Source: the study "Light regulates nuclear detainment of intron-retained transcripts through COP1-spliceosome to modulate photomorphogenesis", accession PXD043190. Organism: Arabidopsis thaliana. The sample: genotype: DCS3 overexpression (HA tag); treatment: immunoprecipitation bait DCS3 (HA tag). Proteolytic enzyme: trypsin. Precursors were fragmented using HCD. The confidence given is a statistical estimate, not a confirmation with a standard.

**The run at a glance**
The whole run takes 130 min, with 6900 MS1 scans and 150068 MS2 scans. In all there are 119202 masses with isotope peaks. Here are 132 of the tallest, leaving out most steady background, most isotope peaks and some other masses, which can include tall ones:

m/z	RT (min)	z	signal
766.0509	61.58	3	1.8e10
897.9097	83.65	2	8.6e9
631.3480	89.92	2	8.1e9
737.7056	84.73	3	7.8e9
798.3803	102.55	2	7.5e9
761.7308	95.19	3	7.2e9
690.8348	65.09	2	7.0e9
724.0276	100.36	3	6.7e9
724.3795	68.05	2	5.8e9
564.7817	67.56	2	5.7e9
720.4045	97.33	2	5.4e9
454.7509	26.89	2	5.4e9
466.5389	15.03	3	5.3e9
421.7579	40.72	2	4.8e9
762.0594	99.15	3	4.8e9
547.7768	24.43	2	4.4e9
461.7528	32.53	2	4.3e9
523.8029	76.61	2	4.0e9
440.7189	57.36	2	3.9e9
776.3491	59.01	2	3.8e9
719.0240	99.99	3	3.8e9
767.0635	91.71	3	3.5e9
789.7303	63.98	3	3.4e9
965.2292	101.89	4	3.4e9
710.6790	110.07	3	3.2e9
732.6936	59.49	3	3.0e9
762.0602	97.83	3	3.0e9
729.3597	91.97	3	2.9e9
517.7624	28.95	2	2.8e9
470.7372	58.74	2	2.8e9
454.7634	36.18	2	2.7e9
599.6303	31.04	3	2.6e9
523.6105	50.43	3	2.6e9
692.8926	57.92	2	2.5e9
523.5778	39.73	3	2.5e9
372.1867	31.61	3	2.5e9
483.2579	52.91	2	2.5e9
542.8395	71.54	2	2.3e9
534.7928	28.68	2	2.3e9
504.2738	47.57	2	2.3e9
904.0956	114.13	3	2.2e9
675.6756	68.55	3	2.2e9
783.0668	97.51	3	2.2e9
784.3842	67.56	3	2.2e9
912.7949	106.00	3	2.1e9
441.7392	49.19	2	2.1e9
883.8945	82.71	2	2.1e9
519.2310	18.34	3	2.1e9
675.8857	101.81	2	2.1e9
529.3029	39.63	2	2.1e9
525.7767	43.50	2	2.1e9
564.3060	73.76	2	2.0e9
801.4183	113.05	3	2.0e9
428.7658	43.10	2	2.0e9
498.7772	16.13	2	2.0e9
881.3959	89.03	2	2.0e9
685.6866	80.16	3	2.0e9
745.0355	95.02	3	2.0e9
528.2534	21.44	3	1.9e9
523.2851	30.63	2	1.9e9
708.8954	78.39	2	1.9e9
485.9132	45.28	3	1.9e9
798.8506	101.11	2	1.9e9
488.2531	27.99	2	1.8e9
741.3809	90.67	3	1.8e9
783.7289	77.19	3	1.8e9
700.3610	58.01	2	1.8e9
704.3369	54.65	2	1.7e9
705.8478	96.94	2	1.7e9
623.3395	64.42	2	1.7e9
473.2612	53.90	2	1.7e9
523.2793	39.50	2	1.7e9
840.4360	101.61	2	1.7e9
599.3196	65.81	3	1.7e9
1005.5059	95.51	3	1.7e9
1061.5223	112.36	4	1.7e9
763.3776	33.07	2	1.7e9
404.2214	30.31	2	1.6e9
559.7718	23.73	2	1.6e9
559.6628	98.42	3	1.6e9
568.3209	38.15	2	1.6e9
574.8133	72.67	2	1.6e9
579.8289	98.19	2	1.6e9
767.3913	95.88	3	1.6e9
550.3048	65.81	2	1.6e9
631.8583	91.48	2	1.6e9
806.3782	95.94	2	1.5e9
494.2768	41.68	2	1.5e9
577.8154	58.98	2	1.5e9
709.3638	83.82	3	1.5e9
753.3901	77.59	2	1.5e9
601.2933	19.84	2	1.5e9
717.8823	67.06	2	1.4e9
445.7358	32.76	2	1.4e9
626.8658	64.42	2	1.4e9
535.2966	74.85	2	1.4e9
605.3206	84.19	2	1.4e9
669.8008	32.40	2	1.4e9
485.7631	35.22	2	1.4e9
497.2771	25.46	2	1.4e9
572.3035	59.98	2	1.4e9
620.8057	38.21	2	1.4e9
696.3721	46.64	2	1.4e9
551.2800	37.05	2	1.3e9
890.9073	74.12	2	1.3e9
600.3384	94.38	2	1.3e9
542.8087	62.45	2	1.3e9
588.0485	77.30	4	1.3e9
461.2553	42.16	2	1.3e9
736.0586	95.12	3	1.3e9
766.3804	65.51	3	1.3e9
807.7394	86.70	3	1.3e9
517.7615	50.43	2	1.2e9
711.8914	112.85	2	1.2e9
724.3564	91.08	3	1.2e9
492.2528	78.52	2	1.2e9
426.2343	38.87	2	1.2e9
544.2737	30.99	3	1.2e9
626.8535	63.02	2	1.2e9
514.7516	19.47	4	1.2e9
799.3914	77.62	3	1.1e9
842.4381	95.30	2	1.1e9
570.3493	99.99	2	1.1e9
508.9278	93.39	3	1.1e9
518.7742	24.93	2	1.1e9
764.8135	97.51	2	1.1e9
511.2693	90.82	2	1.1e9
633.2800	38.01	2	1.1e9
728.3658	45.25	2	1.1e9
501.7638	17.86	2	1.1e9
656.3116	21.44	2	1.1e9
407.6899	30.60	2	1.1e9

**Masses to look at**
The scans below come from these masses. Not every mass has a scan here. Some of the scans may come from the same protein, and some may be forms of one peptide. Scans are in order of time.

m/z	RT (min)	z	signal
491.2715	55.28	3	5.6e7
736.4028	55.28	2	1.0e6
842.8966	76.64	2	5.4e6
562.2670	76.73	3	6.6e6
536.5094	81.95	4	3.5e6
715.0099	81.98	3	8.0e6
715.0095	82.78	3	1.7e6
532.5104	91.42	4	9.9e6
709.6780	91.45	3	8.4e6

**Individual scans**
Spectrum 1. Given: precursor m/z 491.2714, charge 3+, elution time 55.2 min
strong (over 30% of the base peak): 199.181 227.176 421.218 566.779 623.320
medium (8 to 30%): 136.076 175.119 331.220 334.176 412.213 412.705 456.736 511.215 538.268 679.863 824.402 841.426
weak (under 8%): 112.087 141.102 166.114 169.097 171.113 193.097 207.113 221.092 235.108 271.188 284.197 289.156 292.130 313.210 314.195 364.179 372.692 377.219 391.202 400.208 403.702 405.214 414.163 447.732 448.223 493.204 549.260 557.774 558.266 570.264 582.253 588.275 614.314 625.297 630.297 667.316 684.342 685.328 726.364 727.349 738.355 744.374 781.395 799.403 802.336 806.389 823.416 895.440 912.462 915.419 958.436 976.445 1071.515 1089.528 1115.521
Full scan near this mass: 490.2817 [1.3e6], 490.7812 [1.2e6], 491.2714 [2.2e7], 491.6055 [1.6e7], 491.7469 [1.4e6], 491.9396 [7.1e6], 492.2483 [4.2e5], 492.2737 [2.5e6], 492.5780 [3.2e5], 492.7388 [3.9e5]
Candidate sequences: {"LLLGYAPPNSDRR": "99%"}
Source protein: hypothetical protein (At2g30710, A0A178VNP5)
Matched peaks: 623.320 y11^2+, 566.779 y10^2+, 199.181 a2, 421.218 y7^2+, 227.176 b2, 331.220 y2, 412.705 y7-17^2+, 456.736 y8^2+, 511.215 PPNSD internal, 136.076 imm Y, 538.268 y9^2+, 679.863 y12^2+, 824.402 y7-17, 175.119 y1, 334.176 LGY internal, 841.426 y7, 412.213 y7-18^2+, 372.692 y6^2+, 221.092 GY internal, 727.349 y6-17, 823.416 y7-18, 193.097 GY-28 internal, 744.374 y6, 667.316 PPNSDR internal, 313.210 y2-18, 292.130 GYA internal, 726.364 y6-18, 405.214 LGYA internal, 614.314 y11-18^2+, 895.440 y8-17, 314.195 y2-17, 171.113 LG internal, 364.179 y6-17^2+, 141.102 AP-28 internal, 448.223 y8-17^2+, 284.197 LLG internal, 414.163 PNSD internal, 570.264 PNSDR internal, 207.113 YA-28 internal, 166.114 y2^2+, 169.097 AP internal, 112.087 imm R-17, 235.108 YA internal, 912.462 y8, 558.266 y10-17^2+, 557.774 y10-18^2+, 630.297 y5-17, 1115.521 y10-17, 447.732 y8-18^2+

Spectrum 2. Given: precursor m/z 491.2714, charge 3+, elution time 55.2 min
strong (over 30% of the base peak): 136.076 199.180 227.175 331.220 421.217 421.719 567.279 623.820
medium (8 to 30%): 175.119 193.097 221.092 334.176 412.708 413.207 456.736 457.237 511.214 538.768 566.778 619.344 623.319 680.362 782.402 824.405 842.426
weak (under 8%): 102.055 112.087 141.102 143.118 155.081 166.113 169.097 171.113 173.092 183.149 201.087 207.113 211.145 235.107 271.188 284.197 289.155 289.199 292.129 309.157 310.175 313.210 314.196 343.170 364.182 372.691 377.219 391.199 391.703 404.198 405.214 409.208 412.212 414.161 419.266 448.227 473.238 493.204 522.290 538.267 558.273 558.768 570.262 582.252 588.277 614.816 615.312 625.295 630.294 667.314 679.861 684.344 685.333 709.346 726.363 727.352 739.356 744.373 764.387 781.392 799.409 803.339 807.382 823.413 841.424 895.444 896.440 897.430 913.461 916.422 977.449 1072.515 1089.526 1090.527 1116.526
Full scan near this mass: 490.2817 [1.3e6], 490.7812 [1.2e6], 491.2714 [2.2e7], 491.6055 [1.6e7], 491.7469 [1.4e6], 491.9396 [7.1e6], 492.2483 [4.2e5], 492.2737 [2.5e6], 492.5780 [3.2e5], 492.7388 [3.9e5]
The same precursor as scan 1 and at about the same time. Recurring here: that scan's y6^2+, y7, y7^2+, y8^2+, y9^2+, y10^2+, y11^2+ and y12^2+.
Candidate sequences: {"LLLGYAPPNSDRR": "99%"}
Source protein: hypothetical protein (At2g30710, A0A178VNP5)
Matched peaks: 199.180 a2, 421.217 y7^2+, 227.175 b2, 136.076 imm Y, 331.220 y2, 566.778 y10^2+, 413.207 y7-17^2+ isotope, 412.708 y7-17^2+, 511.214 PPNSD internal, 623.319 y11^2+, 175.119 y1, 824.405 y7-17, 334.176 LGY internal, 456.736 y8^2+, 221.092 GY internal, 193.097 GY-28 internal, 727.352 y6-17, 841.424 y7, 372.691 y6^2+, 538.267 y9^2+, 313.210 y2-18, 292.129 GYA internal, 667.314 PPNSDR internal, 412.212 y7-18^2+, 744.373 y6, 823.413 y7-18, 726.363 y6-18, 171.113 LG internal, 314.196 y2-17, 141.102 AP-28 internal, 364.182 y6-17^2+, 207.113 YA-28 internal, 284.197 LLG internal, 896.440 y8-17 isotope, 895.444 y8-17, 405.214 LGYA internal, 112.087 imm R-17, 570.262 PNSDR internal, 630.294 y5-17, 169.097 AP internal, 166.113 y2^2+, 414.161 PNSD internal, 235.107 YA internal, 309.157 PPN internal, 143.118 LG-28 internal, 679.861 y12^2+

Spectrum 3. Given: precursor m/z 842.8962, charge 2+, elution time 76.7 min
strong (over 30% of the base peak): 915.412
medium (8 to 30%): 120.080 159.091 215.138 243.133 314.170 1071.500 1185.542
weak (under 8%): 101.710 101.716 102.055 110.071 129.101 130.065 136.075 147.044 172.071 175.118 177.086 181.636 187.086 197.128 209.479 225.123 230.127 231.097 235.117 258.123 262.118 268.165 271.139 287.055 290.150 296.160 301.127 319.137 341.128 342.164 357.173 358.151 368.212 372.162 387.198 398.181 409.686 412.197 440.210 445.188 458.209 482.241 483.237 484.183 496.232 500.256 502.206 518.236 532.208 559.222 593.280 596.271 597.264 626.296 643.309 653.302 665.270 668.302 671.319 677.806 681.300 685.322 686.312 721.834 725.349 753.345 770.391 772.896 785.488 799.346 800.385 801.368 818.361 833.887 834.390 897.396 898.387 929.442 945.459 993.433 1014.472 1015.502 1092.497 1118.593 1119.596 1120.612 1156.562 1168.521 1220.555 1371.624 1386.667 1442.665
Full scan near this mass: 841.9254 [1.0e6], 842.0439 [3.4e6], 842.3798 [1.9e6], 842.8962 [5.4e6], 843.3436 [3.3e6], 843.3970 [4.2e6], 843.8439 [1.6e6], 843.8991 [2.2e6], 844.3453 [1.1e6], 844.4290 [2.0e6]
Candidate sequences: {"ELAWNGVPHYMRPD": "99%"}
Source protein: hypothetical protein (At2g30710, A0A178VNP5)
Matched peaks: 915.412 y7, 1071.500 y9, 1185.542 y10, 215.138 a2, 243.133 b2, 159.091 imm W, 314.170 b3, 458.209 y7^2+, 681.300 y5, 1371.624 y11, 685.322 PHYMR internal, 1442.665 y12, 653.302 b6-18, 358.151 WNG internal, 818.361 y6, 235.117 PH internal, 518.236 y4, 721.834 y12^2+, 500.256 b4, 225.123 b2-18, 898.387 y7-17, 258.123 AW internal, 482.241 b4-18, 296.160 b3-18, 301.127 WN internal, 197.128 VP internal, 1168.521 y10-17, 387.198 y3, 1014.472 y8, 834.390 precursor-17^2+, 686.312 y11^2+, 671.319 b6, 136.075 imm Y, 231.097 y2, 677.806 y11-17^2+, 172.071 NG internal, 597.264 b5-17, 593.280 y10^2+, 897.396 y7-18, 110.071 imm H, 833.887 precursor-18^2+, 770.391 b7, 230.127 AW-28 internal, 398.181 PHY internal, 271.139 NGV internal, 102.055 a1

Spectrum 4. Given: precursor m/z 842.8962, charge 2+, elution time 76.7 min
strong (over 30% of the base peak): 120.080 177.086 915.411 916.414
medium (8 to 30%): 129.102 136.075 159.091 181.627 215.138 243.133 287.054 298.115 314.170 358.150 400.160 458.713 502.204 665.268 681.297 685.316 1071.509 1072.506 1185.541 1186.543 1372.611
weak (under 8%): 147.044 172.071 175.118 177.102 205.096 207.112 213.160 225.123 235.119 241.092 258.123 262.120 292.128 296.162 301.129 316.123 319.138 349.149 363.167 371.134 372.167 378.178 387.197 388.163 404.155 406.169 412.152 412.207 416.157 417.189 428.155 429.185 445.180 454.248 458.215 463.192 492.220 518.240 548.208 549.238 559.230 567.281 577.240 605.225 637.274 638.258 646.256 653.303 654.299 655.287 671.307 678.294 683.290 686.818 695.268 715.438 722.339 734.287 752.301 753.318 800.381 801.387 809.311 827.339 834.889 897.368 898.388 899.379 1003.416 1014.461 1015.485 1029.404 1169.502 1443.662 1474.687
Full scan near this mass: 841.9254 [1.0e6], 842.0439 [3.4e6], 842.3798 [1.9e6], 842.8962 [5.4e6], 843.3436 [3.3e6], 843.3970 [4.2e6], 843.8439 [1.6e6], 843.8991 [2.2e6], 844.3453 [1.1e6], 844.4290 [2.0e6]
The same precursor as scan 3 and at about the same time. Shared peaks include that scan's b6, y3, y4, y5, y7, y7^2+, y9 and y10.
Candidate sequences: {"ELAWNGVPHYMRPD": "99%"}
Source protein: hypothetical protein (At2g30710, A0A178VNP5)
Matched peaks: 916.414 y7 isotope, 915.411 y7, 159.091 imm W, 243.133 b2, 215.138 a2, 1185.541 y10, 1071.509 y9, 314.170 b3, 681.297 y5, 136.075 imm Y, 358.150 WNG internal, 654.299 b6-17, 387.197 y3, 518.240 y4, 653.303 b6-18, 296.162 b3-18, 898.388 y7-17, 671.307 b6, 225.123 b2-18, 458.215 y7^2+, 429.185 AWNG internal, 372.167 AWN internal

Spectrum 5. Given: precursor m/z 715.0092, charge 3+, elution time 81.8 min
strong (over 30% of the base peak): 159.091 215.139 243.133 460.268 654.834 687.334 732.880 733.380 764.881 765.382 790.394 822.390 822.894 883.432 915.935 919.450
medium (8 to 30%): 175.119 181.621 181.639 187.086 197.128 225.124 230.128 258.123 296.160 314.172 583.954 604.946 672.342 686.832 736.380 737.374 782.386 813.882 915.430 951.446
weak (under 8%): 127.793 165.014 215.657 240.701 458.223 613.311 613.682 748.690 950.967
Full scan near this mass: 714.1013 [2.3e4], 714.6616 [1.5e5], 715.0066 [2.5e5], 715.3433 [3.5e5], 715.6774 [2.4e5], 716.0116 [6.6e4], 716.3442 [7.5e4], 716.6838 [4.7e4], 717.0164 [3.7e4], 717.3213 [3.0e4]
Against scan 3, this peptide measures about 458.23 Da heavier. Recurring here: scan 3's b2 and b3. Moved by the same mass, divided by the ion's charge: scan 3's y10^2+ to 822.390 (y13^2+ here), y11^2+ to 915.430 (y14^2+ here).
Candidate sequences: {"ELAWN[Deamidated]GVPHYM[Oxidation]RPDVWR": "90%", "ELAWN[Deamidated]GVPH[Oxidation]YMRPDVWR": "5%"}
These differ only in where the modification sits.
Source protein: hypothetical protein (At2g30710, A0A178VNP5)
Matched peaks (top candidate): 822.894 y13^2+ isotope, 215.139 a2, 790.394 y13-64^2+, 822.390 y13^2+, 159.091 imm W, 733.380 y12-64^2+ isotope, 243.133 b2, 765.382 y12^2+ isotope, 654.834 y10-64^2+, 883.432 y14-64^2+, 915.935 y14^2+ isotope, 687.334 y10^2+ isotope, 764.881 y12^2+, 732.880 y12-64^2+, 460.268 y3, 686.832 y10^2+, 314.172 b3, 915.430 y14^2+, 813.882 y13-17^2+, 175.119 y1, 296.160 b3-18, 672.342 y5, 225.124 b2-18

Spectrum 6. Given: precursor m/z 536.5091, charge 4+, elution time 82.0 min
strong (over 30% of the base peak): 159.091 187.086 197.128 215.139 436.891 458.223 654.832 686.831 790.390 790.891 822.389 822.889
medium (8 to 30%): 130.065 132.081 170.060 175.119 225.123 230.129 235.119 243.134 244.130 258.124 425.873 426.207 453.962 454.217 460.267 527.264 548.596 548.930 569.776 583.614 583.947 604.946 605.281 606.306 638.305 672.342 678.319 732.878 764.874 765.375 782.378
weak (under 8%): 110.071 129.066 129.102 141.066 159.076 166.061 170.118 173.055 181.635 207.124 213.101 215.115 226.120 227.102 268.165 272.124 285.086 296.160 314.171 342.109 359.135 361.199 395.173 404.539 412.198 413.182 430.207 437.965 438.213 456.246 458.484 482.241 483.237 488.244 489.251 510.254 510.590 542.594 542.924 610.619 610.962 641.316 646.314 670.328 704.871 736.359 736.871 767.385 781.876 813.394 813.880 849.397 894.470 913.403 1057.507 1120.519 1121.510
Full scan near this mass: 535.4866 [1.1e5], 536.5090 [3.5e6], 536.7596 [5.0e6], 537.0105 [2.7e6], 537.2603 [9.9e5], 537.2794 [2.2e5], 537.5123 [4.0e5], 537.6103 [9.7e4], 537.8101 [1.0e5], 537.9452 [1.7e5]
The same neutral mass as scan 5, at another charge and at about the same time. Recurring here: that scan's b2, b3, y1, y3, y5, y10^2+, y12^2+ and y13^2+.
Candidate sequences: {"ELAWN[Deamidated]GVPHYM[Oxidation]RPDVWR": "98%"}
Source protein: hypothetical protein (At2g30710, A0A178VNP5)
Matched peaks: 159.091 imm W, 686.831 y10^2+, 654.832 y10-64^2+, 215.139 a2, 458.223 y10^3+, 822.889 y13^2+ isotope, 790.891 y13-64^2+ isotope, 822.389 y13^2+, 790.390 y13-64^2+, 197.128 VP internal, 548.930 y13^3+ isotope, 230.129 AW-28 internal, 460.267 y3, 548.596 y13^3+, 569.776 y8^2+, 243.134 b2, 258.124 AW internal, 732.878 y12-64^2+, 765.375 y12^2+ isotope, 638.305 y9^2+, 764.874 y12^2+, 235.119 PH internal, 606.306 y9-64^2+, 225.123 b2-18, 678.319 y10-17^2+, 175.119 y1, 426.207 y9^3+ isotope, 425.873 y9^3+, 672.342 y5, 813.880 y13-17^2+, 482.241 b4-18, 272.124 N[Deamidated]GV internal, 173.055 N[Deamidated]G internal, 207.124 PH-28 internal, 510.590 y12^3+ isotope, 314.171 b3, 610.619 y14^3+, 110.071 imm H, 736.359 y11^2+, 1121.510 y8-17, 296.160 b3-18, 359.135 WN[Deamidated]G internal, 456.246 y7-64^2+, 361.199 y2, 488.244 y7^2+, 510.254 y12^3+

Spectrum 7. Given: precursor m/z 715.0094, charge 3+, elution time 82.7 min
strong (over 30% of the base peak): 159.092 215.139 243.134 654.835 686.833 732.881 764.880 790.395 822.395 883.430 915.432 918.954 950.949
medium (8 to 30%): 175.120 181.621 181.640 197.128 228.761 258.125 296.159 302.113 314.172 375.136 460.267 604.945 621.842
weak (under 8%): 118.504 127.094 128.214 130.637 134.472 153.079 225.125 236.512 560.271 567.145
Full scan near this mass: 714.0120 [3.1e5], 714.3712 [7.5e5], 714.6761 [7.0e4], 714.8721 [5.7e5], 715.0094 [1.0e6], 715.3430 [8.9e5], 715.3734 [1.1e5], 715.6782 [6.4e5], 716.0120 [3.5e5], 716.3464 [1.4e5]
Same precursor as scan 5. Shared peaks include scan 5's b2, b3, y1, y3, y10^2+, y12^2+, y13^2+ and y14^2+.
Candidate sequences: {"ELAWN[Deamidated]GVPHYM[Oxidation]RPDVWR": "85%"}
Source protein: hypothetical protein (At2g30710, A0A178VNP5)
Matched peaks: 686.833 y10^2+, 654.835 y10-64^2+, 822.395 y13^2+, 215.139 a2, 790.395 y13-64^2+, 732.881 y12-64^2+, 764.880 y12^2+, 883.430 y14-64^2+, 915.432 y14^2+, 950.949 y15^2+, 159.092 imm W, 918.954 y15-64^2+, 243.134 b2, 460.267 y3, 197.128 VP internal, 314.172 b3, 175.120 y1, 296.159 b3-18, 302.113 WN[Deamidated] internal, 258.125 AW internal, 225.125 b2-18

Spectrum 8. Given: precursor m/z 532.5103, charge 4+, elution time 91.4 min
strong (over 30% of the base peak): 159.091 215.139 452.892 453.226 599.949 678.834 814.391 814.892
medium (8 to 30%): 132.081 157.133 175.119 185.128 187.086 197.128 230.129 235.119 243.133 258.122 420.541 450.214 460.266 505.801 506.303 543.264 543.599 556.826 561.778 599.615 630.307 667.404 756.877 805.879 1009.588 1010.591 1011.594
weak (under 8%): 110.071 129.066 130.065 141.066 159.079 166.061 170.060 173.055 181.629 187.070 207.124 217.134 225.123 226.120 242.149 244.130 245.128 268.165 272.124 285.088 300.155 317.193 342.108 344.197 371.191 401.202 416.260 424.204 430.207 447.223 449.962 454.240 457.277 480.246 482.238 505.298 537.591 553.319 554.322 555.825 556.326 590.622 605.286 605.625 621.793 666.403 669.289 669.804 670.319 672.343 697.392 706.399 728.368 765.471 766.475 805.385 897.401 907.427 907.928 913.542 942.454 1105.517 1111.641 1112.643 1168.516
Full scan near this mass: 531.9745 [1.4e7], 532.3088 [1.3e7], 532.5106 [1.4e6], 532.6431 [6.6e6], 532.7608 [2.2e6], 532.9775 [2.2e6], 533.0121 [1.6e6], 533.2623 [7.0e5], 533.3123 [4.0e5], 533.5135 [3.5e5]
Against scan 5, this peptide measures about 15.99 Da lighter. The peaks in common include that scan's b2, y1, y3 and y5. Shifted by that mass, divided by the ion's charge: that scan's y10^2+ to 678.834, y12^2+ to 756.877, y13^2+ to 814.391, y14^2+ to 907.427.
Candidate sequences: {"ELAWN[Deamidated]GVPHYMRPDVWR": "99%"}
Source protein: hypothetical protein (At2g30710, A0A178VNP5)
Matched peaks: 678.834 y10^2+, 814.892 y13^2+ isotope, 814.391 y13^2+, 159.091 imm W, 215.139 a2, 453.226 y10^3+ isotope, 452.892 y10^3+, 561.778 y8^2+, 756.877 y12^2+, 630.307 y9^2+, 197.128 VP internal, 230.129 AW-28 internal, 543.599 y13^3+ isotope, 157.133 LA-28 internal, 460.266 y3, 420.541 y9^3+, 543.264 y13^3+, 235.119 PH internal, 243.133 b2, 258.122 AW internal, 805.879 y13-17^2+, 175.119 y1, 185.128 LA internal, 670.319 y10-17^2+, 672.343 y5, 225.123 b2-18, 480.246 y7^2+, 728.368 y11^2+, 272.124 N[Deamidated]GV internal, 207.124 PH-28 internal, 1105.517 y8-17, 110.071 imm H, 482.238 b4-18, 605.625 y14^3+ isotope, 805.385 y13-18^2+, 907.928 y14^2+ isotope, 173.055 N[Deamidated]G internal, 605.286 y14^3+, 621.793 y9-17^2+, 907.427 y14^2+, 942.454 y7-17

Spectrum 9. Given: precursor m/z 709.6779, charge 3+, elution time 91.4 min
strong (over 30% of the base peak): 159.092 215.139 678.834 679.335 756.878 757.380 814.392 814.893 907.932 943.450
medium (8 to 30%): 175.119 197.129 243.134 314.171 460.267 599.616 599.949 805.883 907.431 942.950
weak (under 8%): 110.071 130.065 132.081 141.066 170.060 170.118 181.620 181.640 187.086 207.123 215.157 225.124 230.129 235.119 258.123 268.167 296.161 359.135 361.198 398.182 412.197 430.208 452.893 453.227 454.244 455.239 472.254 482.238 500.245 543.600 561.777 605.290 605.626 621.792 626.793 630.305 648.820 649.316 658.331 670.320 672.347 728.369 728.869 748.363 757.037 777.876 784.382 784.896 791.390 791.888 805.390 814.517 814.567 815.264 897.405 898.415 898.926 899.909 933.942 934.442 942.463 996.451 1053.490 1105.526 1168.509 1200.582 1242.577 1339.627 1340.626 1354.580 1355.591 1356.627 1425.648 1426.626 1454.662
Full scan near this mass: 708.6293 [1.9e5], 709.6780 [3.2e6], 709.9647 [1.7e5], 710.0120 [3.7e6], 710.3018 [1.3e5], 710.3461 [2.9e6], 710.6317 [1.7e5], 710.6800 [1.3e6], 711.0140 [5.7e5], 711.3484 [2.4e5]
Same neutral mass as scan 8, at another charge and at about the same time. Recurring here: scan 8's y8^2+, y9^2+, y10^2+, y11^2+, y12^2+, y13^2+, y14^2+ and y14^3+.
Candidate sequences: {"ELAWN[Deamidated]GVPHYMRPDVWR": "98%"}
Source protein: hypothetical protein (At2g30710, A0A178VNP5)
Matched peaks: 814.893 y13^2+ isotope, 814.392 y13^2+, 757.380 y12^2+ isotope, 907.932 y14^2+ isotope, 756.878 y12^2+, 215.139 a2, 679.335 y10^2+ isotope, 678.834 y10^2+, 159.092 imm W, 943.450 y15^2+ isotope, 907.431 y14^2+, 243.134 b2, 460.267 y3, 942.950 y15^2+, 805.883 y13-17^2+, 314.171 b3, 175.119 y1, 197.129 VP internal, 258.123 AW internal, 670.320 y10-17^2+, 230.129 AW-28 internal, 225.124 b2-18, 235.119 PH internal, 728.869 y11^2+ isotope, 898.926 y14-17^2+, 296.161 b3-18, 672.347 y5, 1105.526 y8-17, 561.777 y8^2+, 728.369 y11^2+, 934.442 y15-17^2+, 482.238 b4-18, 1340.626 y10-17 isotope, 605.626 y14^3+ isotope, 1339.627 y10-17, 630.305 y9^2+, 359.135 WN[Deamidated]G internal, 942.463 y7-17, 748.363 y12-17^2+, 805.390 y13-18^2+, 621.792 y9-17^2+, 472.254 a4, 361.198 y2, 933.942 y15-18^2+, 500.245 b4, 1242.577 y9-17, 605.290 y14^3+, 207.123 PH-28 internal, 398.182 PHY internal, 110.071 imm H

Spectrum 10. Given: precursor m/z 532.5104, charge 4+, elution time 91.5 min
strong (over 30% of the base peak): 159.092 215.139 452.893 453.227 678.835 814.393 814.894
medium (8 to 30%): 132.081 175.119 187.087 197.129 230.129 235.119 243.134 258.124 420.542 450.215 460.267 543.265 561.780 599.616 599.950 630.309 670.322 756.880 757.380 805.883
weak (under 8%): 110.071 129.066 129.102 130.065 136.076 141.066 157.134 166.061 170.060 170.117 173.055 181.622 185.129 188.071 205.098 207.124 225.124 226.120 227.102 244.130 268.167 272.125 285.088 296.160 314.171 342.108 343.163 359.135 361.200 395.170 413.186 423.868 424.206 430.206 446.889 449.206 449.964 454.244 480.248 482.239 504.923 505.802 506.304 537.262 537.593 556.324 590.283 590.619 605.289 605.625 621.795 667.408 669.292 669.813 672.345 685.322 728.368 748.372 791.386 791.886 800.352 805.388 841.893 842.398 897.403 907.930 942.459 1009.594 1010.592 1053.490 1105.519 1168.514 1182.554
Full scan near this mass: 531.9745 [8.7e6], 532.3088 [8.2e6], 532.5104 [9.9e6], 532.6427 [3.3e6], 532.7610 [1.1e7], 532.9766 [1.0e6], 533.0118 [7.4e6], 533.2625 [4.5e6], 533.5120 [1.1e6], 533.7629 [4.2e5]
Same precursor as scan 8 and at about the same time. Recurring here: that scan's y9^3+, y10^2+, y10^3+, y11^2+, y12^2+, y13^2+, y13^3+ and y14^3+.
Candidate sequences: {"ELAWN[Deamidated]GVPHYMRPDVWR": "98%"}
Source protein: hypothetical protein (At2g30710, A0A178VNP5)
Matched peaks: 678.835 y10^2+, 814.894 y13^2+ isotope, 814.393 y13^2+, 159.092 imm W, 453.227 y10^3+ isotope, 215.139 a2, 452.893 y10^3+, 561.780 y8^2+, 757.380 y12^2+ isotope, 756.880 y12^2+, 460.267 y3, 197.129 VP internal, 630.309 y9^2+, 230.129 AW-28 internal, 420.542 y9^3+, 543.265 y13^3+, 235.119 PH internal, 258.124 AW internal, 670.322 y10-17^2+, 243.134 b2, 175.119 y1, 805.883 y13-17^2+, 672.345 y5, 480.248 y7^2+, 225.124 b2-18, 1105.519 y8-17, 157.134 LA-28 internal, 728.368 y11^2+, 272.125 N[Deamidated]GV internal, 207.124 PH-28 internal, 482.239 b4-18, 173.055 N[Deamidated]G internal, 942.459 y7-17, 110.071 imm H, 621.795 y9-17^2+, 605.625 y14^3+ isotope, 185.129 LA internal, 805.388 y13-18^2+, 504.923 y12^3+, 748.372 y12-17^2+, 296.160 b3-18, 314.171 b3, 136.076 imm Y, 685.322 PHYMR internal, 359.135 WN[Deamidated]G internal, 605.289 y14^3+, 361.200 y2

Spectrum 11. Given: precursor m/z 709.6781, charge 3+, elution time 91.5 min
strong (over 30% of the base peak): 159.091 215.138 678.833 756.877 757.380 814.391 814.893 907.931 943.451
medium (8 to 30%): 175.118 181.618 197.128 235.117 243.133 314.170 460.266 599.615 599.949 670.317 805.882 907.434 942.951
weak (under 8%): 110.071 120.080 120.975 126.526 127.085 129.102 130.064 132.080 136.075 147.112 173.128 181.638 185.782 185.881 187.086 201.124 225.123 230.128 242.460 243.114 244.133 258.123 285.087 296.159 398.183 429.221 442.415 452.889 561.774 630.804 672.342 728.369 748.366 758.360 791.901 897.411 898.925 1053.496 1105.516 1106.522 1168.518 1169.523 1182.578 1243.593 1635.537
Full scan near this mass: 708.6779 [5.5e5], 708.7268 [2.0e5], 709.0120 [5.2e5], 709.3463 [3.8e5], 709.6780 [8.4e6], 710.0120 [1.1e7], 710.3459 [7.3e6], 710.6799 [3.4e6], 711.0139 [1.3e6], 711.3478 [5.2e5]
Same neutral mass as scan 10, at another charge and at about the same time. Recurring here: scan 10's y1, y3, y5, y8^2+, y10^2+, y11^2+, y12^2+ and y13^2+.
Candidate sequences: {"ELAWN[Deamidated]GVPHYMRPDVWR": "99%"}
Source protein: hypothetical protein (At2g30710, A0A178VNP5)
Matched peaks: 814.893 y13^2+ isotope, 814.391 y13^2+, 757.380 y12^2+ isotope, 756.877 y12^2+, 215.138 a2, 159.091 imm W, 678.833 y10^2+, 943.451 y15^2+ isotope, 243.133 b2, 460.266 y3, 907.434 y14^2+, 942.951 y15^2+, 805.882 y13-17^2+, 175.118 y1, 197.128 VP internal, 314.170 b3, 670.317 y10-17^2+, 235.117 PH internal, 110.071 imm H, 728.369 y11^2+, 225.123 b2-18, 672.342 y5, 898.925 y14-17^2+, 258.123 AW internal, 296.159 b3-18, 230.128 AW-28 internal, 136.075 imm Y, 1106.522 y8-17 isotope, 1105.516 y8-17, 561.774 y8^2+, 748.366 y12-17^2+, 398.183 PHY internal

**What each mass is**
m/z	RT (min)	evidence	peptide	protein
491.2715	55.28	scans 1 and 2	LLLGYAPPNSDRR	hypothetical protein (A0A178VNP5)
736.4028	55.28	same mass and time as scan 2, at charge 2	LLLGYAPPNSDRR	hypothetical protein (A0A178VNP5)
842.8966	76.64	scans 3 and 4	ELAWNGVPHYMRPD	hypothetical protein (A0A178VNP5)
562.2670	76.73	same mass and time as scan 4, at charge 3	ELAWNGVPHYMRPD	hypothetical protein (A0A178VNP5)
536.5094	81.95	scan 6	ELAWN[Deamidated]GVPHYM[Oxidation]RPDVWR	hypothetical protein (A0A178VNP5)
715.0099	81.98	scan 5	ELAWN[Deamidated]GVPHYM[Oxidation]RPDVWR (site uncertain)	hypothetical protein (A0A178VNP5)
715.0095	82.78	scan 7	ELAWN[Deamidated]GVPHYM[Oxidation]RPDVWR	hypothetical protein (A0A178VNP5)
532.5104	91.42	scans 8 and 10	ELAWN[Deamidated]GVPHYMRPDVWR	hypothetical protein (A0A178VNP5)
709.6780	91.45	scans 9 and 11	ELAWN[Deamidated]GVPHYMRPDVWR	hypothetical protein (A0A178VNP5)

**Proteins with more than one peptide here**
- Scans 1, 2, 3, 4, 5, 6, 7, 8, 9, 10 and 11: 3 peptides of hypothetical protein (At2g30710, A0A178VNP5). These scans cover residues 138-167 of its 440 residues.